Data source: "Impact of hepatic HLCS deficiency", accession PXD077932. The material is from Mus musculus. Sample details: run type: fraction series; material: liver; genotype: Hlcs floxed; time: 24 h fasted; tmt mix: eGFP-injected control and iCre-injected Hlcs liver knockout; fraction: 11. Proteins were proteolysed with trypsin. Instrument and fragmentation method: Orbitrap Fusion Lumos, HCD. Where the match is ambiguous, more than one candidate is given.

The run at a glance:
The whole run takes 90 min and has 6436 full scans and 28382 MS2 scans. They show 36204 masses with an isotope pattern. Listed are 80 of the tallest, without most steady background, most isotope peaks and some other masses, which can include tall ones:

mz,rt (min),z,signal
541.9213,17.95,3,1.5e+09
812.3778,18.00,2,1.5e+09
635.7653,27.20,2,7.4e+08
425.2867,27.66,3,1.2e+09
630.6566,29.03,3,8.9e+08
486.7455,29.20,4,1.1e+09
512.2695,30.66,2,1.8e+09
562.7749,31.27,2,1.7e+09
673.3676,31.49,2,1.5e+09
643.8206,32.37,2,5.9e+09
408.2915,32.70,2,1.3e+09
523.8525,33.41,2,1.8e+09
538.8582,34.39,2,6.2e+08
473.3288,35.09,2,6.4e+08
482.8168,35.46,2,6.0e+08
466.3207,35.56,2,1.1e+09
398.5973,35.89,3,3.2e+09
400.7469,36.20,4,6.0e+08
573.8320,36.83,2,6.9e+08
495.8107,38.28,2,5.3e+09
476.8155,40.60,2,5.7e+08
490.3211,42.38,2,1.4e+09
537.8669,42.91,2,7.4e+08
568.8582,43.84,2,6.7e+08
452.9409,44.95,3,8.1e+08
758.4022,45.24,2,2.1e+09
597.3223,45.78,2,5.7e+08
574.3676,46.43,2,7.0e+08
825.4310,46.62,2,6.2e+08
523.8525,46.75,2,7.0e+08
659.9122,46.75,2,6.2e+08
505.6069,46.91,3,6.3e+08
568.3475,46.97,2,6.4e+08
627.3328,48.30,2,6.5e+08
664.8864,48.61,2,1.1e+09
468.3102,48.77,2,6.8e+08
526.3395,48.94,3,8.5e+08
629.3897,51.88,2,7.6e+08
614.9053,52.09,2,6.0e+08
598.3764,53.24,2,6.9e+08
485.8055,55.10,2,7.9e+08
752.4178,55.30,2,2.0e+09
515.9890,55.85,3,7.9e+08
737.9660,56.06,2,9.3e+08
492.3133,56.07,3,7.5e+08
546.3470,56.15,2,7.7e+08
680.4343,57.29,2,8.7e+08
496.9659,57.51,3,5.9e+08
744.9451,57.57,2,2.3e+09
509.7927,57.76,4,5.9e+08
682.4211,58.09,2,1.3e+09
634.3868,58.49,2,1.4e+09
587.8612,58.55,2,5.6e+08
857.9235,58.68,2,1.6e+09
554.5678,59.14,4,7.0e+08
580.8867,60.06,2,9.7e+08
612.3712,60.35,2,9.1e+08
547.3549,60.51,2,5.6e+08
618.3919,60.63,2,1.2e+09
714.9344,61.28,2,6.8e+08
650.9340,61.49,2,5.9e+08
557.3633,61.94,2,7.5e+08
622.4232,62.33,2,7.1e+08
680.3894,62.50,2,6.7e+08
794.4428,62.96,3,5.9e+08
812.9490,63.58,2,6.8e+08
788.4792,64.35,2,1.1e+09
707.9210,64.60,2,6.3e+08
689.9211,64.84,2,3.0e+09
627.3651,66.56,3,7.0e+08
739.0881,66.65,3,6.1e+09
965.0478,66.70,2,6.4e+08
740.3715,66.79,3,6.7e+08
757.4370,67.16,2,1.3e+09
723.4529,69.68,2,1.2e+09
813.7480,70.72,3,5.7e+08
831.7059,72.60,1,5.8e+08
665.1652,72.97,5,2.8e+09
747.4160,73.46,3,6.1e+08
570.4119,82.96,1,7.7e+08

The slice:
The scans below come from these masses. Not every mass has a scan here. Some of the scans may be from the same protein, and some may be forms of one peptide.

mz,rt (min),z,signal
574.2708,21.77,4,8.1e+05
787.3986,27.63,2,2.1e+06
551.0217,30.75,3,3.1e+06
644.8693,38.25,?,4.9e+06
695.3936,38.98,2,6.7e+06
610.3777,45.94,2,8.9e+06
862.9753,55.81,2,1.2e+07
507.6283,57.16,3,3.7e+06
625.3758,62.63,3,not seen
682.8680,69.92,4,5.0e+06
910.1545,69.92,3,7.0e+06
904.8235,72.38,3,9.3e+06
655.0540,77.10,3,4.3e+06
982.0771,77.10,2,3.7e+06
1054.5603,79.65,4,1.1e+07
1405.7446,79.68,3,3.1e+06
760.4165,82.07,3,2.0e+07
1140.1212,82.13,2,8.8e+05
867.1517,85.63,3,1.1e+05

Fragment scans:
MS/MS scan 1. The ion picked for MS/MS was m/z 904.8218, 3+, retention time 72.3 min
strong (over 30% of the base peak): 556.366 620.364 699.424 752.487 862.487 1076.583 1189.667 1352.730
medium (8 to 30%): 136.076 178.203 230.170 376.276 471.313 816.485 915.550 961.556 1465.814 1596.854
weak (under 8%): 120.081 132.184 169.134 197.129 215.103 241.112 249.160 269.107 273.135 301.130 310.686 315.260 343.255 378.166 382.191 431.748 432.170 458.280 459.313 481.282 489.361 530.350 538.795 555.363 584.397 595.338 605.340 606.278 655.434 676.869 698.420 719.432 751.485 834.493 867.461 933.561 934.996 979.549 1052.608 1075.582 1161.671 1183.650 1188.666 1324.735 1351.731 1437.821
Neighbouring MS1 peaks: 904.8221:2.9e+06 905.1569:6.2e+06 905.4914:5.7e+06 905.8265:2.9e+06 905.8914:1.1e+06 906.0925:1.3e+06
Candidates:
1) [TMT6plex]-LQLDYVDLYIMHYPVPM[Oxidation]K[TMT6plex] | 99%
From: Aldo-keto reductase family 1 member C13 (Akr1c13, Q8VC28)
Matched peaks: y1 at 376.276, y3 at 620.364, y3^2 at 310.686, y4 at 719.432, y5 at 816.485, y6 at 979.549, b1 at 343.255, b2 at 471.313, b3 at 584.397, b4 at 699.424, b5 at 862.487, b6 at 961.556, b7 at 1076.583, b8 at 1189.667, b9 at 1352.730, b10 at 1465.814, b11 at 1596.854, b12^2 at 867.461, y2-CH4SO at 459.313, y3-CH4SO at 556.366, y4-CH4SO at 655.434, y5-CH4SO at 752.487, y6-CH4SO at 915.550, y7-CH4SO at 1052.608, y8-CH4SO at 1183.650, a1 at 315.260, a5 at 834.493, a6 at 933.561, a8 at 1161.671, a9 at 1324.735, a10 at 1437.821, int. PV-CO at 169.134, int. PV at 197.129, int. VD at 215.103, int. MH-CO at 241.112, int. MH at 269.107, int. HY-CO at 273.135, int. HY at 301.130, int. DYV at 378.166, int. IMH at 382.191, int. MHY at 432.170, imm(Y) at 136.076, cleaved tag at 230.170

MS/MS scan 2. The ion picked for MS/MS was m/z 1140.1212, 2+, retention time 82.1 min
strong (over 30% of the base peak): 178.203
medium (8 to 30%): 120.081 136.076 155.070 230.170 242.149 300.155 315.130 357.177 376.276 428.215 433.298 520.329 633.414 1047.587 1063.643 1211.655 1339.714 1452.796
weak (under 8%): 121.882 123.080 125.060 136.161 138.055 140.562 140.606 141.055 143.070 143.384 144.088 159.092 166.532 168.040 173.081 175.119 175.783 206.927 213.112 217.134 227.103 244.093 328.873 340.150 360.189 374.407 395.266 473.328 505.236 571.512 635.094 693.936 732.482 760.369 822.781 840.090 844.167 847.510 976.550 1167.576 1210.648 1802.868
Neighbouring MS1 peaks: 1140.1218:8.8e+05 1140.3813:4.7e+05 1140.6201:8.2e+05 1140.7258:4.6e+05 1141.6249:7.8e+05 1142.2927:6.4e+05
Candidates:
1) IQDALSTVLQYAEDVLSGK[TMT6plex] | 99%
From: Eukaryotic translation initiation factor 3 subunit F (Eif3f, Q9DCH4)
Matched peaks: y1 at 376.276, y2 at 433.298, y3 at 520.329, y4 at 633.414, y5 at 732.482, y6 at 847.510, y7 at 976.550, y8 at 1047.587, y9 at 1210.648, b2 at 242.149, b3 at 357.177, b4 at 428.215, b3-NH3 at 340.150, int. DAL at 300.155, int. QDA at 315.130, imm(Y) at 136.076, cleaved tag at 230.170

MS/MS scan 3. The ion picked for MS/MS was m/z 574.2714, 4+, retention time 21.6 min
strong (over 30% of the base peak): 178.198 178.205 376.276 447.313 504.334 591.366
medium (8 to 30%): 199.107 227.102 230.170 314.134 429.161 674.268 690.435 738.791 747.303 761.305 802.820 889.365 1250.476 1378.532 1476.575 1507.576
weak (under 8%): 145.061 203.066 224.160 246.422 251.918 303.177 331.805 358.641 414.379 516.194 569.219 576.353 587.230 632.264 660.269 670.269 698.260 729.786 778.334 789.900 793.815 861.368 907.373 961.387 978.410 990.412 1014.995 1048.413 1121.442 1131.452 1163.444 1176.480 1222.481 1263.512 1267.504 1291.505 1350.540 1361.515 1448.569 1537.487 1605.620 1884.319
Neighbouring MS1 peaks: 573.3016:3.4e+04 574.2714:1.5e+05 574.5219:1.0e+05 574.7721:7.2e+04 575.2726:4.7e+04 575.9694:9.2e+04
Candidates: unknown

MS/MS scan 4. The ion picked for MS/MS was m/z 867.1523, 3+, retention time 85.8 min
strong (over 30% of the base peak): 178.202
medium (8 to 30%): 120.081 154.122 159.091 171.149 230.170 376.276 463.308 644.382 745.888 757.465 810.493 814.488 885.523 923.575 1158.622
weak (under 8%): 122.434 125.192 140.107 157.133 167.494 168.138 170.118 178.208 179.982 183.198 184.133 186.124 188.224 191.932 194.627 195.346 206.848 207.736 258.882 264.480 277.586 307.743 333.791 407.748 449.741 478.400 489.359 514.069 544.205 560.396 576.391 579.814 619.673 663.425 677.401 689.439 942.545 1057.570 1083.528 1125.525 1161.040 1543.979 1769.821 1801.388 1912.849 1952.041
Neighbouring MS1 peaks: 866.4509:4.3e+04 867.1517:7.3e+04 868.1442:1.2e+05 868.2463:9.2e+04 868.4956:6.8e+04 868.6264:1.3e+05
Candidates:
1) [TMT6plex]-VVDTLGAGDTFNASVIFSLSK[TMT6plex] | 99%
From: Ketohexokinase (Khk, P97328)
Matched peaks: y1 at 376.276, y2 at 463.308, y3 at 576.391, y4 at 663.425, y5 at 810.493, y6 at 923.575, b4 at 644.382, b5 at 757.465, b6 at 814.488, b7 at 885.523, b8 at 942.545, b9 at 1057.570, b10 at 1158.622, imm(F) at 120.081, cleaved tag at 230.170

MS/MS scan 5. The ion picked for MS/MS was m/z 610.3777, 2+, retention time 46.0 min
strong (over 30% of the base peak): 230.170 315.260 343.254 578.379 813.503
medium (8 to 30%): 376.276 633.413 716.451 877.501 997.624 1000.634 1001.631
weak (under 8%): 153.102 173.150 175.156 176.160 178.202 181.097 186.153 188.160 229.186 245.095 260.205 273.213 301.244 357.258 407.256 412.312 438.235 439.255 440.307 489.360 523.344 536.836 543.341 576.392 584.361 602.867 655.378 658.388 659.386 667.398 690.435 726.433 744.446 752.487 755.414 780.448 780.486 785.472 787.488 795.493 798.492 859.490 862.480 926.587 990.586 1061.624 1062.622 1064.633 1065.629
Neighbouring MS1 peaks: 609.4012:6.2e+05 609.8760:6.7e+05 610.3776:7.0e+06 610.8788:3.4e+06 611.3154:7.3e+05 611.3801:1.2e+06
Candidates:
1) [TMT6plex]-LPM[Oxidation]GSIK[TMT6plex] | 99%
From: Ubiquitin domain-containing protein UBFD1 (Ubfd1, Q78JW9)
Matched peaks: y1 at 376.276, y2 at 489.360, y3 at 576.392, y4 at 633.413, y5 at 780.448, y6 at 877.501, y6^2 at 439.255, b1 at 343.254, b2 at 440.307, y5-CH4SO at 716.451, y6-CH4SO at 813.503, y6-H2O at 859.490, y6-CH4SO^2 at 407.256, b3-CH4SO at 523.344, b5-CH4SO at 667.398, b6-CH4SO at 780.486, a1 at 315.260, a2 at 412.312, prec-CH4SO^2 at 578.379, cleaved tag at 230.170

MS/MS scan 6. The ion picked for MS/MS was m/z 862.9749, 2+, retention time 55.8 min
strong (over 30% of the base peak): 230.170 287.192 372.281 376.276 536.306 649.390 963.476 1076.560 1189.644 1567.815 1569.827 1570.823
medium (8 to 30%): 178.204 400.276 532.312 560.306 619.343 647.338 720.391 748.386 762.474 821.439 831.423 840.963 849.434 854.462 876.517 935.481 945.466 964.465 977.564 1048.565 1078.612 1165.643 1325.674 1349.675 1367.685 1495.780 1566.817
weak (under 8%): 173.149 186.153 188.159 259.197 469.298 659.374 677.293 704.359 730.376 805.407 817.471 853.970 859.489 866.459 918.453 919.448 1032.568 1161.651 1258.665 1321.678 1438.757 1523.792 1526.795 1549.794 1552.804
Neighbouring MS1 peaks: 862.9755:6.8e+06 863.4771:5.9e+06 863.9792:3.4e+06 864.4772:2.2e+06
Candidates:
1) [TMT6plex]-GIC[Carbamidomethyl]STTNILC[Carbamidomethyl]K[TMT6plex] | 99%
From: Ribonuclease 4 (Rnase4, Q9JJH1)
Matched peaks: y1 at 376.276, y2 at 536.306, y3 at 649.390, y4 at 762.474, y5 at 876.517, y6 at 977.564, y7 at 1078.612, y8 at 1165.643, y9 at 1325.674, y10 at 1438.757, b1 at 287.192, b2 at 400.276, b3 at 560.306, b4 at 647.338, b5 at 748.386, b6 at 849.434, b7 at 963.476, b8 at 1076.560, b9 at 1189.644, b10 at 1349.675, y5-NH3 at 859.489, b5-H2O at 730.376, b6-H2O at 831.423, b7-H2O at 945.466, a1 at 259.197, a2 at 372.281, a3 at 532.312, a4 at 619.343, a5 at 720.391, a6 at 821.439, a7 at 935.481, a8 at 1048.565, a9 at 1161.651, a10 at 1321.678, prec-H2O^2 at 853.970, prec-NH3^2 at 854.462, cleaved tag at 230.170

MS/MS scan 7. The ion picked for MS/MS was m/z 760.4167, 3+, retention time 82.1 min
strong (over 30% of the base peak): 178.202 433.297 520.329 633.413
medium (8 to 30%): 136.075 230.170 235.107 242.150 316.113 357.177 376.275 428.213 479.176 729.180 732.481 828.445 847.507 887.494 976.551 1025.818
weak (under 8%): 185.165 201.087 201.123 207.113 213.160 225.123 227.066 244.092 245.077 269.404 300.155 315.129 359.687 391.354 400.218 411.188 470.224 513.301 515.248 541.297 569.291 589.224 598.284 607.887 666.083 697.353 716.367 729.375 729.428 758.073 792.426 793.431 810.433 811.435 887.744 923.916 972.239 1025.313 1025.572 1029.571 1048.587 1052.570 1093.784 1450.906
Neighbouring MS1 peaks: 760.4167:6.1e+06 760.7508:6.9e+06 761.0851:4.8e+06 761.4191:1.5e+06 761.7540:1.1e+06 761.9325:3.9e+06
The same neutral mass as scan 2, in a different charge state and at about the same time. Recurring here: that scan's b4, y1, y2, y3, y4, y5, y6 and y7.
Candidates:
1) IQDALSTVLQYAEDVLSGK[TMT6plex] | 99%
From: Eukaryotic translation initiation factor 3 subunit F (Eif3f, Q9DCH4)
Matched peaks: y1 at 376.275, y2 at 433.297, y3 at 520.329, y4 at 633.413, y5 at 732.481, y6 at 847.507, y7 at 976.551, b2 at 242.150, b3 at 357.177, b4 at 428.213, b5 at 541.297, b7 at 729.375, b8 at 828.445, y8-H2O at 1029.571, b2-NH3 at 225.123, b4-NH3 at 411.188, b8-H2O at 810.433, b10-NH3 at 1052.570, a4 at 400.218, a5 at 513.301, int. VL-CO at 185.165, int. AE at 201.087, int. LS at 201.123, int. YA-CO at 207.113, int. VL at 213.160, int. ED-H2O at 227.066, int. YA at 235.107, int. QD at 244.092, int. ED at 245.077, int. DAL at 300.155, int. QDA at 315.129, int. AED at 316.113, int. YAED at 479.176, imm(Y) at 136.075, cleaved tag at 230.170, b8-H2O iso1 at 811.435

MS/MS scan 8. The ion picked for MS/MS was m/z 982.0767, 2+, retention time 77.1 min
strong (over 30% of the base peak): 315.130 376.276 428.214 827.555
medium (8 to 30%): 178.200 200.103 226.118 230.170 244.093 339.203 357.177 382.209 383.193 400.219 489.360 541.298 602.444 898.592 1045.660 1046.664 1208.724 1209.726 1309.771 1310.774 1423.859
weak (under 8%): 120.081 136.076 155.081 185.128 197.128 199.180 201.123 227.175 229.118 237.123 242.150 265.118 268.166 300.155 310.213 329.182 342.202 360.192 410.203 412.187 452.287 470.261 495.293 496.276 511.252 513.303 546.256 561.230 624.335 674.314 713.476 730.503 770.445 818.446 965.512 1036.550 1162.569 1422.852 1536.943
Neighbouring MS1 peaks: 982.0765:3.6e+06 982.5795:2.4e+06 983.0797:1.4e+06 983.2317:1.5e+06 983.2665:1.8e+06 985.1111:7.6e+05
Candidates:
1) AGADIIITYFAPQLLK[TMT6plex] | 99%
From: Delta-aminolevulinic acid dehydratase (Alad, P10518)
Matched peaks: y1 at 376.276, y2 at 489.360, y3 at 602.444, y4 at 730.503, y5 at 827.555, y6 at 898.592, y7 at 1045.660, y8 at 1208.724, y9 at 1309.771, y10 at 1422.852, b3 at 200.103, b4 at 315.130, b5 at 428.214, b6 at 541.298, y4-NH3 at 713.476, b5-H2O at 410.203, a5 at 400.219, a6 at 513.303, int. II-CO at 199.180, int. DI-CO at 201.123, int. PQ at 226.118, int. II at 227.175, int. DI at 229.118, int. TY-CO at 237.123, int. QL at 242.150, int. GAD at 244.093, int. TY at 265.118, int. ADI at 300.155, int. PQL at 339.203, int. DII at 342.202, int. GADI at 357.177, int. TYF at 412.187, int. PQLL at 452.287, imm(F) at 120.081, imm(Y) at 136.076, cleaved tag at 230.170, y7 iso1 at 1046.664

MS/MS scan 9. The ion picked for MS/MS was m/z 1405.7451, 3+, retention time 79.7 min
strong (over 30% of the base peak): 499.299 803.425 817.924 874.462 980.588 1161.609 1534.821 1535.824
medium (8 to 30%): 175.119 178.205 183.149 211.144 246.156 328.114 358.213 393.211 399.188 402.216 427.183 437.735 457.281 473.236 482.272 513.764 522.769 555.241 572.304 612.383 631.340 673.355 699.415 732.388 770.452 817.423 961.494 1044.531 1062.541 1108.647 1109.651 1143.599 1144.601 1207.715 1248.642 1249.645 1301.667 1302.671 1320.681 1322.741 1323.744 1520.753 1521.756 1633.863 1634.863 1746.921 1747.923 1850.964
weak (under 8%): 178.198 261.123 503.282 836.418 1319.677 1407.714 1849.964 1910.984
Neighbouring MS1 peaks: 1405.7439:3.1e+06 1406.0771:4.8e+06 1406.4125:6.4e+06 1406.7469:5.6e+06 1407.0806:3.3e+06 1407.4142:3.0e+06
Candidates:
1) [TMT6plex]-SWQTAASTVSASNLIYPIFVTDVPDDVQPIASLPGVAR | 99%
From: Delta-aminolevulinic acid dehydratase (Alad, P10518)
Matched peaks: y1 at 175.119, y2 at 246.156, y5 at 499.299, y6 at 612.383, y7 at 699.415, y8 at 770.452, y10 at 980.588, y11 at 1108.647, y12 at 1207.715, y13 at 1322.741, y15 at 1534.821, y18 at 1849.964, b2 at 503.282, b3 at 631.340, b4 at 732.388, b5 at 803.425, b6 at 874.462, b7 at 961.494, b8 at 1062.541, b9 at 1161.609, b10 at 1248.642, b11 at 1319.677, b13 at 1520.753, b15 at 1746.921, y5-NH3 at 482.272, b8-H2O at 1044.531, b9-H2O at 1143.599, b11-H2O at 1301.667, int. PI-CO at 183.149, int. PI at 211.144, int. YP at 261.123, int. PDD at 328.114, int. PIF at 358.213, int. DVPD at 427.183, int. PIFV at 457.281, int. PDDVQ at 555.241, int. PIFVTD at 673.355, y11 iso1 at 1109.651, b9-H2O iso1 at 1144.601, b10 iso1 at 1249.645, b11-H2O iso1 at 1302.671, b11 iso1 at 1320.681, y13 iso1 at 1323.744, b13 iso1 at 1521.756, y15 iso1 at 1535.824, b15 iso1 at 1747.923, y18 iso1 at 1850.964

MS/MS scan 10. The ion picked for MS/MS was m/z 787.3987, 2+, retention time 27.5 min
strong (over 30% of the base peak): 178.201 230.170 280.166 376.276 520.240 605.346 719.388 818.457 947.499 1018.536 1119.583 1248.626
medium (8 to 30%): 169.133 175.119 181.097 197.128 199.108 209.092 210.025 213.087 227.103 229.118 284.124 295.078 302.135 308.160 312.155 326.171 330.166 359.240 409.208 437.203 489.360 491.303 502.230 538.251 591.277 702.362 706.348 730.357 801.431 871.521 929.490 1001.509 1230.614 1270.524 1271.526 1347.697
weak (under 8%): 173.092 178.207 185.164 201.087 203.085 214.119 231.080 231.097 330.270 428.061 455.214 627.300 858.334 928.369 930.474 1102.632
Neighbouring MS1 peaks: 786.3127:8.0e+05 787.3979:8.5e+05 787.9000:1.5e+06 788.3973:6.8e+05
Candidates:
1) EPVETAEVNNDK[TMT6plex] | 99%
From: Anamorsin (Ciapin1, Q8WTY4)
Matched peaks: y1 at 376.276, y2 at 491.303, y3 at 605.346, y4 at 719.388, y5 at 818.457, y6 at 947.499, y7 at 1018.536, y8 at 1119.583, y9 at 1248.626, y10 at 1347.697, b2 at 227.103, b3 at 326.171, b4 at 455.214, b6 at 627.300, y4-NH3 at 702.362, y5-NH3 at 801.431, y6-H2O at 929.490, y6-NH3 at 930.474, y7-NH3 at 1001.509, y9-H2O at 1230.614, b2-H2O at 209.092, b3-H2O at 308.160, b4-H2O at 437.203, b5-H2O at 538.251, a2 at 199.108, int. PV-CO at 169.133, int. TA at 173.092, int. PV at 197.128, int. AE at 201.087, int. ET-H2O at 213.087, int. VN at 214.119, int. VE at 229.118, int. ET at 231.097, int. ETA-H2O at 284.124, int. ETA at 302.135, int. VET-H2O at 312.155, int. VET at 330.166, cleaved tag at 230.170

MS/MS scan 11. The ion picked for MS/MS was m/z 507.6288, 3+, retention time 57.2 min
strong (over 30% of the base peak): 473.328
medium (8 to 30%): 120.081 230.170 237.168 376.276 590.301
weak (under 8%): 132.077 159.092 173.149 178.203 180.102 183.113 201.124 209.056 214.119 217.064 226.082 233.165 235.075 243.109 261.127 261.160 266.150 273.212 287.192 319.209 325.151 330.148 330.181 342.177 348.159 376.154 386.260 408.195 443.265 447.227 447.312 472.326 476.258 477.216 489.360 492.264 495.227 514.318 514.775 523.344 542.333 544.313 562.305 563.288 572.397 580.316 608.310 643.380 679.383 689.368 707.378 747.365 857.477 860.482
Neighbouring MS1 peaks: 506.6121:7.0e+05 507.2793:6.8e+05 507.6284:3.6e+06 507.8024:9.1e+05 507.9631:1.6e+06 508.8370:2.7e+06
Candidates:
1) FLM[Oxidation]SLVNQVPK[TMT6plex] | 99%
From: Eukaryotic translation initiation factor 3 subunit F (Eif3f, Q9DCH4)
Matched peaks: y1 at 376.276, y2 at 473.328, y2^2 at 237.168, y3 at 572.397, b2 at 261.160, b3 at 408.195, b4 at 495.227, b5 at 608.310, b6 at 707.378, b4-H2O at 477.216, b5-CH4SO at 544.313, b5-H2O at 590.301, b6-CH4SO at 643.380, b6-H2O at 689.368, a2 at 233.165, a5 at 580.316, a6 at 679.383, int. SL-H2O at 183.113, int. SL at 201.124, int. VN at 214.119, int. M[Oxidation]S-H2O at 217.064, int. M[Oxidation]S at 235.075, int. NQ at 243.109, int. LM[Oxidation] at 261.127, int. LM[Oxidation]S-H2O at 330.148, int. VNQ at 342.177, int. LM[Oxidation]S at 348.159, int. M[Oxidation]SLV at 447.227, imm(F) at 120.081, cleaved tag at 230.170

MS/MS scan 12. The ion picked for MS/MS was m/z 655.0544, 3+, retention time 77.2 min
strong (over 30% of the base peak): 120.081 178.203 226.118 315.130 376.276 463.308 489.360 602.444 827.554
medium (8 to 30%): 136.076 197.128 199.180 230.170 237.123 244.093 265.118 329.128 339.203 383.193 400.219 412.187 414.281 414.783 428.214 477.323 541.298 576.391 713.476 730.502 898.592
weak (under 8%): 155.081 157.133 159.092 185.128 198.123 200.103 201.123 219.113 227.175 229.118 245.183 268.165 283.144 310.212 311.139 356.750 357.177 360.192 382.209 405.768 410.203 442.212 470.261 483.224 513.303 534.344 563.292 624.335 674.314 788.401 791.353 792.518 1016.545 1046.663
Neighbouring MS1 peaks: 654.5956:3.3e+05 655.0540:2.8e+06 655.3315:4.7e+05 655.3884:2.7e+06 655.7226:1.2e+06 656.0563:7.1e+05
The same neutral mass as scan 8, in a different charge state and at about the same time. The peaks in common include scan 8's b5, b6, y1, y2, y3, y4, y5 and y6.
Candidates:
1) AGADIIITYFAPQLLK[TMT6plex] | 99%
From: Delta-aminolevulinic acid dehydratase (Alad, P10518)
Matched peaks: y1 at 376.276, y2 at 489.360, y2^2 at 245.183, y3 at 602.444, y4 at 730.502, y5 at 827.554, y5^2 at 414.281, y6 at 898.592, b3 at 200.103, b4 at 315.130, b5 at 428.214, b6 at 541.298, y4-NH3 at 713.476, y5-NH3^2 at 405.768, b5-H2O at 410.203, a5 at 400.219, a6 at 513.303, int. PQ-CO at 198.123, int. II-CO at 199.180, int. DI-CO at 201.123, int. FA at 219.113, int. PQ at 226.118, int. II at 227.175, int. DI at 229.118, int. TY-CO at 237.123, int. GAD at 244.093, int. TY at 265.118, int. YF-CO at 283.144, int. YF at 311.139, int. PQL at 339.203, int. GADI at 357.177, int. TYF at 412.187, int. TYFA at 483.224, imm(F) at 120.081, imm(Y) at 136.076, cleaved tag at 230.170, y5^2 iso1 at 414.783

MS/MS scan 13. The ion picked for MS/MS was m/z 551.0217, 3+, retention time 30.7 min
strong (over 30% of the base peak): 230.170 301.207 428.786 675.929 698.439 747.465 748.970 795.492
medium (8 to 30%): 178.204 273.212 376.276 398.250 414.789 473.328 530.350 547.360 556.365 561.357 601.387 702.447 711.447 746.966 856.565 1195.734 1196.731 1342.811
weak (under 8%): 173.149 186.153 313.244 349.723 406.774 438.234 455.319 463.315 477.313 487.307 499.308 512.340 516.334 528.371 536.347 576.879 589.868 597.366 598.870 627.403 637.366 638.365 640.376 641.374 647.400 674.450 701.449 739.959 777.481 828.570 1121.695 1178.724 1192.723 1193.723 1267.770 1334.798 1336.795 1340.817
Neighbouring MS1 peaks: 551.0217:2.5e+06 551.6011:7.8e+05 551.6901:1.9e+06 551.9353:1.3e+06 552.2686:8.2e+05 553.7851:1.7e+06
Candidates:
1) [TMT6plex]-APTK[TMT6plex]PPAGPK[TMT6plex] | 99%
From: ELL-associated factor 1 (Eaf1, Q9D4C5)
Matched peaks: y1 at 376.276, y2 at 473.328, y3 at 530.350, y4 at 601.387, y5 at 698.439, y5^2 at 349.723, y6 at 795.492, y6^2 at 398.250, y7^2 at 576.879, y8^2 at 627.403, y9^2 at 675.929, b1 at 301.207, b3 at 499.308, b4 at 856.565, b4^2 at 428.786, b5^2 at 477.313, b7^2 at 561.357, b8 at 1178.724, b8^2 at 589.868, y2-H2O at 455.319, y3-H2O at 512.340, a1 at 273.212, a4 at 828.570, int. PTK[TMT6plex] at 556.365, cleaved tag at 230.170

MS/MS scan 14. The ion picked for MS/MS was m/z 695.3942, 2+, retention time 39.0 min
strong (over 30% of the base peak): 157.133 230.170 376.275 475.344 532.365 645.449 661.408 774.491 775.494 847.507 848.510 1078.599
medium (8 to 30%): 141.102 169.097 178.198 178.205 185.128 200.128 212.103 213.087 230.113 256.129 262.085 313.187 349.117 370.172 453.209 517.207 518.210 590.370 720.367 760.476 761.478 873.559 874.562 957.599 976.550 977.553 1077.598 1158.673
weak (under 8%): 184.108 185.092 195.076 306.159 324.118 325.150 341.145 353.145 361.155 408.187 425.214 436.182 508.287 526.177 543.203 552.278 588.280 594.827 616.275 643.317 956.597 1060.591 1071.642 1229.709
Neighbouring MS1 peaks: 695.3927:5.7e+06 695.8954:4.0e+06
Candidates:
1) AIQTESDLGVK[TMT6plex] | 99%
From: Large ribosomal subunit protein mL46 (Mrpl46, Q9EQI8)
Matched peaks: y1 at 376.275, y2 at 475.344, y3 at 532.365, y4 at 645.449, y5 at 760.476, y6 at 847.507, y7 at 976.550, y8 at 1077.598, b2 at 185.128, b3 at 313.187, a2 at 157.133, cleaved tag at 230.170

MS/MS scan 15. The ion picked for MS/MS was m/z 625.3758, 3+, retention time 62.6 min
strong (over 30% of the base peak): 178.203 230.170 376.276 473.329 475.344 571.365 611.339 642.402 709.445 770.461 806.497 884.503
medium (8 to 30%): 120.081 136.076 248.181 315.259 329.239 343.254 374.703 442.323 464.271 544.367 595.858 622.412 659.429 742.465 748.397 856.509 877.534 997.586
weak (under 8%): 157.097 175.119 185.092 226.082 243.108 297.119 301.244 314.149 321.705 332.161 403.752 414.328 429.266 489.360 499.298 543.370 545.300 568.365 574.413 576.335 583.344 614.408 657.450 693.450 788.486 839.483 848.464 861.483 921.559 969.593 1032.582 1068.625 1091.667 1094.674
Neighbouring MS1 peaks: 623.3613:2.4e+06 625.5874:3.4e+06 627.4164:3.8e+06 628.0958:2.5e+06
Candidates:
1) [TMT6plex]-LVEAQNIAPSFVK[TMT6plex] | 99%
From: ATP-dependent zinc metalloprotease YME1L1 (Yme1l1, O88967)
Matched peaks: y1 at 376.276, y2 at 475.344, y3 at 622.412, y4 at 709.445, y5 at 806.497, y5^2 at 403.752, y6 at 877.534, b1 at 343.254, b2 at 442.323, b3 at 571.365, b4 at 642.402, b5 at 770.461, b6 at 884.503, b7 at 997.586, b8 at 1068.625, y5-H2O at 788.486, a1 at 315.259, a2 at 414.328, a3 at 543.370, a4 at 614.408, a5 at 742.465, a6 at 856.509, a7 at 969.593, int. PS-CO at 157.097, int. PS at 185.092, int. QN at 243.108, int. PSF-H2O at 314.149, int. PSF at 332.161, imm(F) at 120.081, cleaved tag at 230.170

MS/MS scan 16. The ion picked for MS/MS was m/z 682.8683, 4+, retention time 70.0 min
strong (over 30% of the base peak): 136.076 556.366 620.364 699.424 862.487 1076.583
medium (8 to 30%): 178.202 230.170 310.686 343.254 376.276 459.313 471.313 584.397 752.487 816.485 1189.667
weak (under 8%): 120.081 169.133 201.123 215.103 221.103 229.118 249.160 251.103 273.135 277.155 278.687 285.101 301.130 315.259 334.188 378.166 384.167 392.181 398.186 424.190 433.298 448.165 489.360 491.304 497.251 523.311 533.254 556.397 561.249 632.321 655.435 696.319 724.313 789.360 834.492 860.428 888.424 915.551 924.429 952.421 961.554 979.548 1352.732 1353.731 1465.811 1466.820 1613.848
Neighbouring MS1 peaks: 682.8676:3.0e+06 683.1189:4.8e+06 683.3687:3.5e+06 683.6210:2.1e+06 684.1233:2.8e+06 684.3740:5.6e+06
Relative to scan 1, the neutral mass is about 16.00 Da heavier. The peaks in common include that scan's b8, b9, b10, y1, y3, y3^2, y5 and y6.
Candidates:
1) [TMT6plex]-LQLDYVDLYIM[Oxidation]HYPVPM[Oxidation]K[TMT6plex] | 99%
From: Aldo-keto reductase family 1 member C13 (Akr1c13, Q8VC28)
Matched peaks: y1 at 376.276, y2 at 523.311, y3 at 620.364, y3^2 at 310.686, y5 at 816.485, y6 at 979.548, y8^2 at 632.321, b1 at 343.254, b2 at 471.313, b3 at 584.397, b4 at 699.424, b5 at 862.487, b6 at 961.554, b7 at 1076.583, b8 at 1189.667, b9 at 1352.732, b10 at 1465.811, y2-CH4SO at 459.313, y3-CH4SO at 556.366, y3-CH4SO^2 at 278.687, y4-CH4SO at 655.435, y5-CH4SO at 752.487, y6-CH4SO at 915.551, a1 at 315.259, a3 at 556.397, a5 at 834.492, int. LD-CO at 201.123, int. VD at 215.103, int. LD at 229.118, int. LY-CO at 249.160, int. HY-CO at 273.135, int. LY at 277.155, int. M[Oxidation]H at 285.101, int. HY at 301.130, int. DYV at 378.166, int. LDY at 392.181, int. IM[Oxidation]H at 398.186, int. YIM[Oxidation] at 424.190, int. M[Oxidation]HY at 448.165, int. HYPV at 497.251, int. YIM[Oxidation]H at 561.249, imm(Y) at 136.076, cleaved tag at 230.170, b9 iso1 at 1353.731, b10 iso1 at 1466.820

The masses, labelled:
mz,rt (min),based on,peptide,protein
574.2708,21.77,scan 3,unlabelled,-
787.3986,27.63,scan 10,EPVETAEVNNDK[TMT6plex],Ciapin1
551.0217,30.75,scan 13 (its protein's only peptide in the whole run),[TMT6plex]-APTK[TMT6plex]PPAGPK[TMT6plex],Eaf1 (rests on one peptide)
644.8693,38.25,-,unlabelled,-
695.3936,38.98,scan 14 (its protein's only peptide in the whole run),AIQTESDLGVK[TMT6plex],Mrpl46 (rests on one peptide)
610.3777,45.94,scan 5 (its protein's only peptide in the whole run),[TMT6plex]-LPM[Oxidation]GSIK[TMT6plex],Ubfd1 (rests on one peptide)
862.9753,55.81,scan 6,[TMT6plex]-GIC[Carbamidomethyl]STTNILC[Carbamidomethyl]K[TMT6plex],Rnase4
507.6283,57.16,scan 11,FLM[Oxidation]SLVNQVPK[TMT6plex],Eif3f
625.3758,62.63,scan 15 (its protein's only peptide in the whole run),[TMT6plex]-LVEAQNIAPSFVK[TMT6plex],Yme1l1 (rests on one peptide)
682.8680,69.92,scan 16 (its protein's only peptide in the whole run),[TMT6plex]-LQLDYVDLYIM[Oxidation]HYPVPM[Oxidation]K[TMT6plex],Akr1c13 (rests on one peptide)
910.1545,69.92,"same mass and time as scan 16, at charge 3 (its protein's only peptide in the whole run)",[TMT6plex]-LQLDYVDLYIM[Oxidation]HYPVPM[Oxidation]K[TMT6plex],Akr1c13 (rests on one peptide)
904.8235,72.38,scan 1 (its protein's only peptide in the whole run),[TMT6plex]-LQLDYVDLYIMHYPVPM[Oxidation]K[TMT6plex],Akr1c13 (rests on one peptide)
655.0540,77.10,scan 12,AGADIIITYFAPQLLK[TMT6plex],Alad
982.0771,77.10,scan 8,AGADIIITYFAPQLLK[TMT6plex],Alad
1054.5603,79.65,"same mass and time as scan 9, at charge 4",[TMT6plex]-SWQTAASTVSASNLIYPIFVTDVPDDVQPIASLPGVAR,Alad
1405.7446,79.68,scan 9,[TMT6plex]-SWQTAASTVSASNLIYPIFVTDVPDDVQPIASLPGVAR,Alad
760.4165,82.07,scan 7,IQDALSTVLQYAEDVLSGK[TMT6plex],Eif3f
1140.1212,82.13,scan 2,IQDALSTVLQYAEDVLSGK[TMT6plex],Eif3f
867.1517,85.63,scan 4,[TMT6plex]-VVDTLGAGDTFNASVIFSLSK[TMT6plex],Khk

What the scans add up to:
- Scans 2, 7 and 11: 2 peptides of Eukaryotic translation initiation factor 3 subunit F (Eif3f, Q9DCH4). These scans cover residues 283-301 and 311-321 of its 361 residues.
- Scans 8, 9 and 12: 2 peptides of Delta-aminolevulinic acid dehydratase (Alad, P10518). These scans cover residues 18-55 and 310-325 of its 330 residues.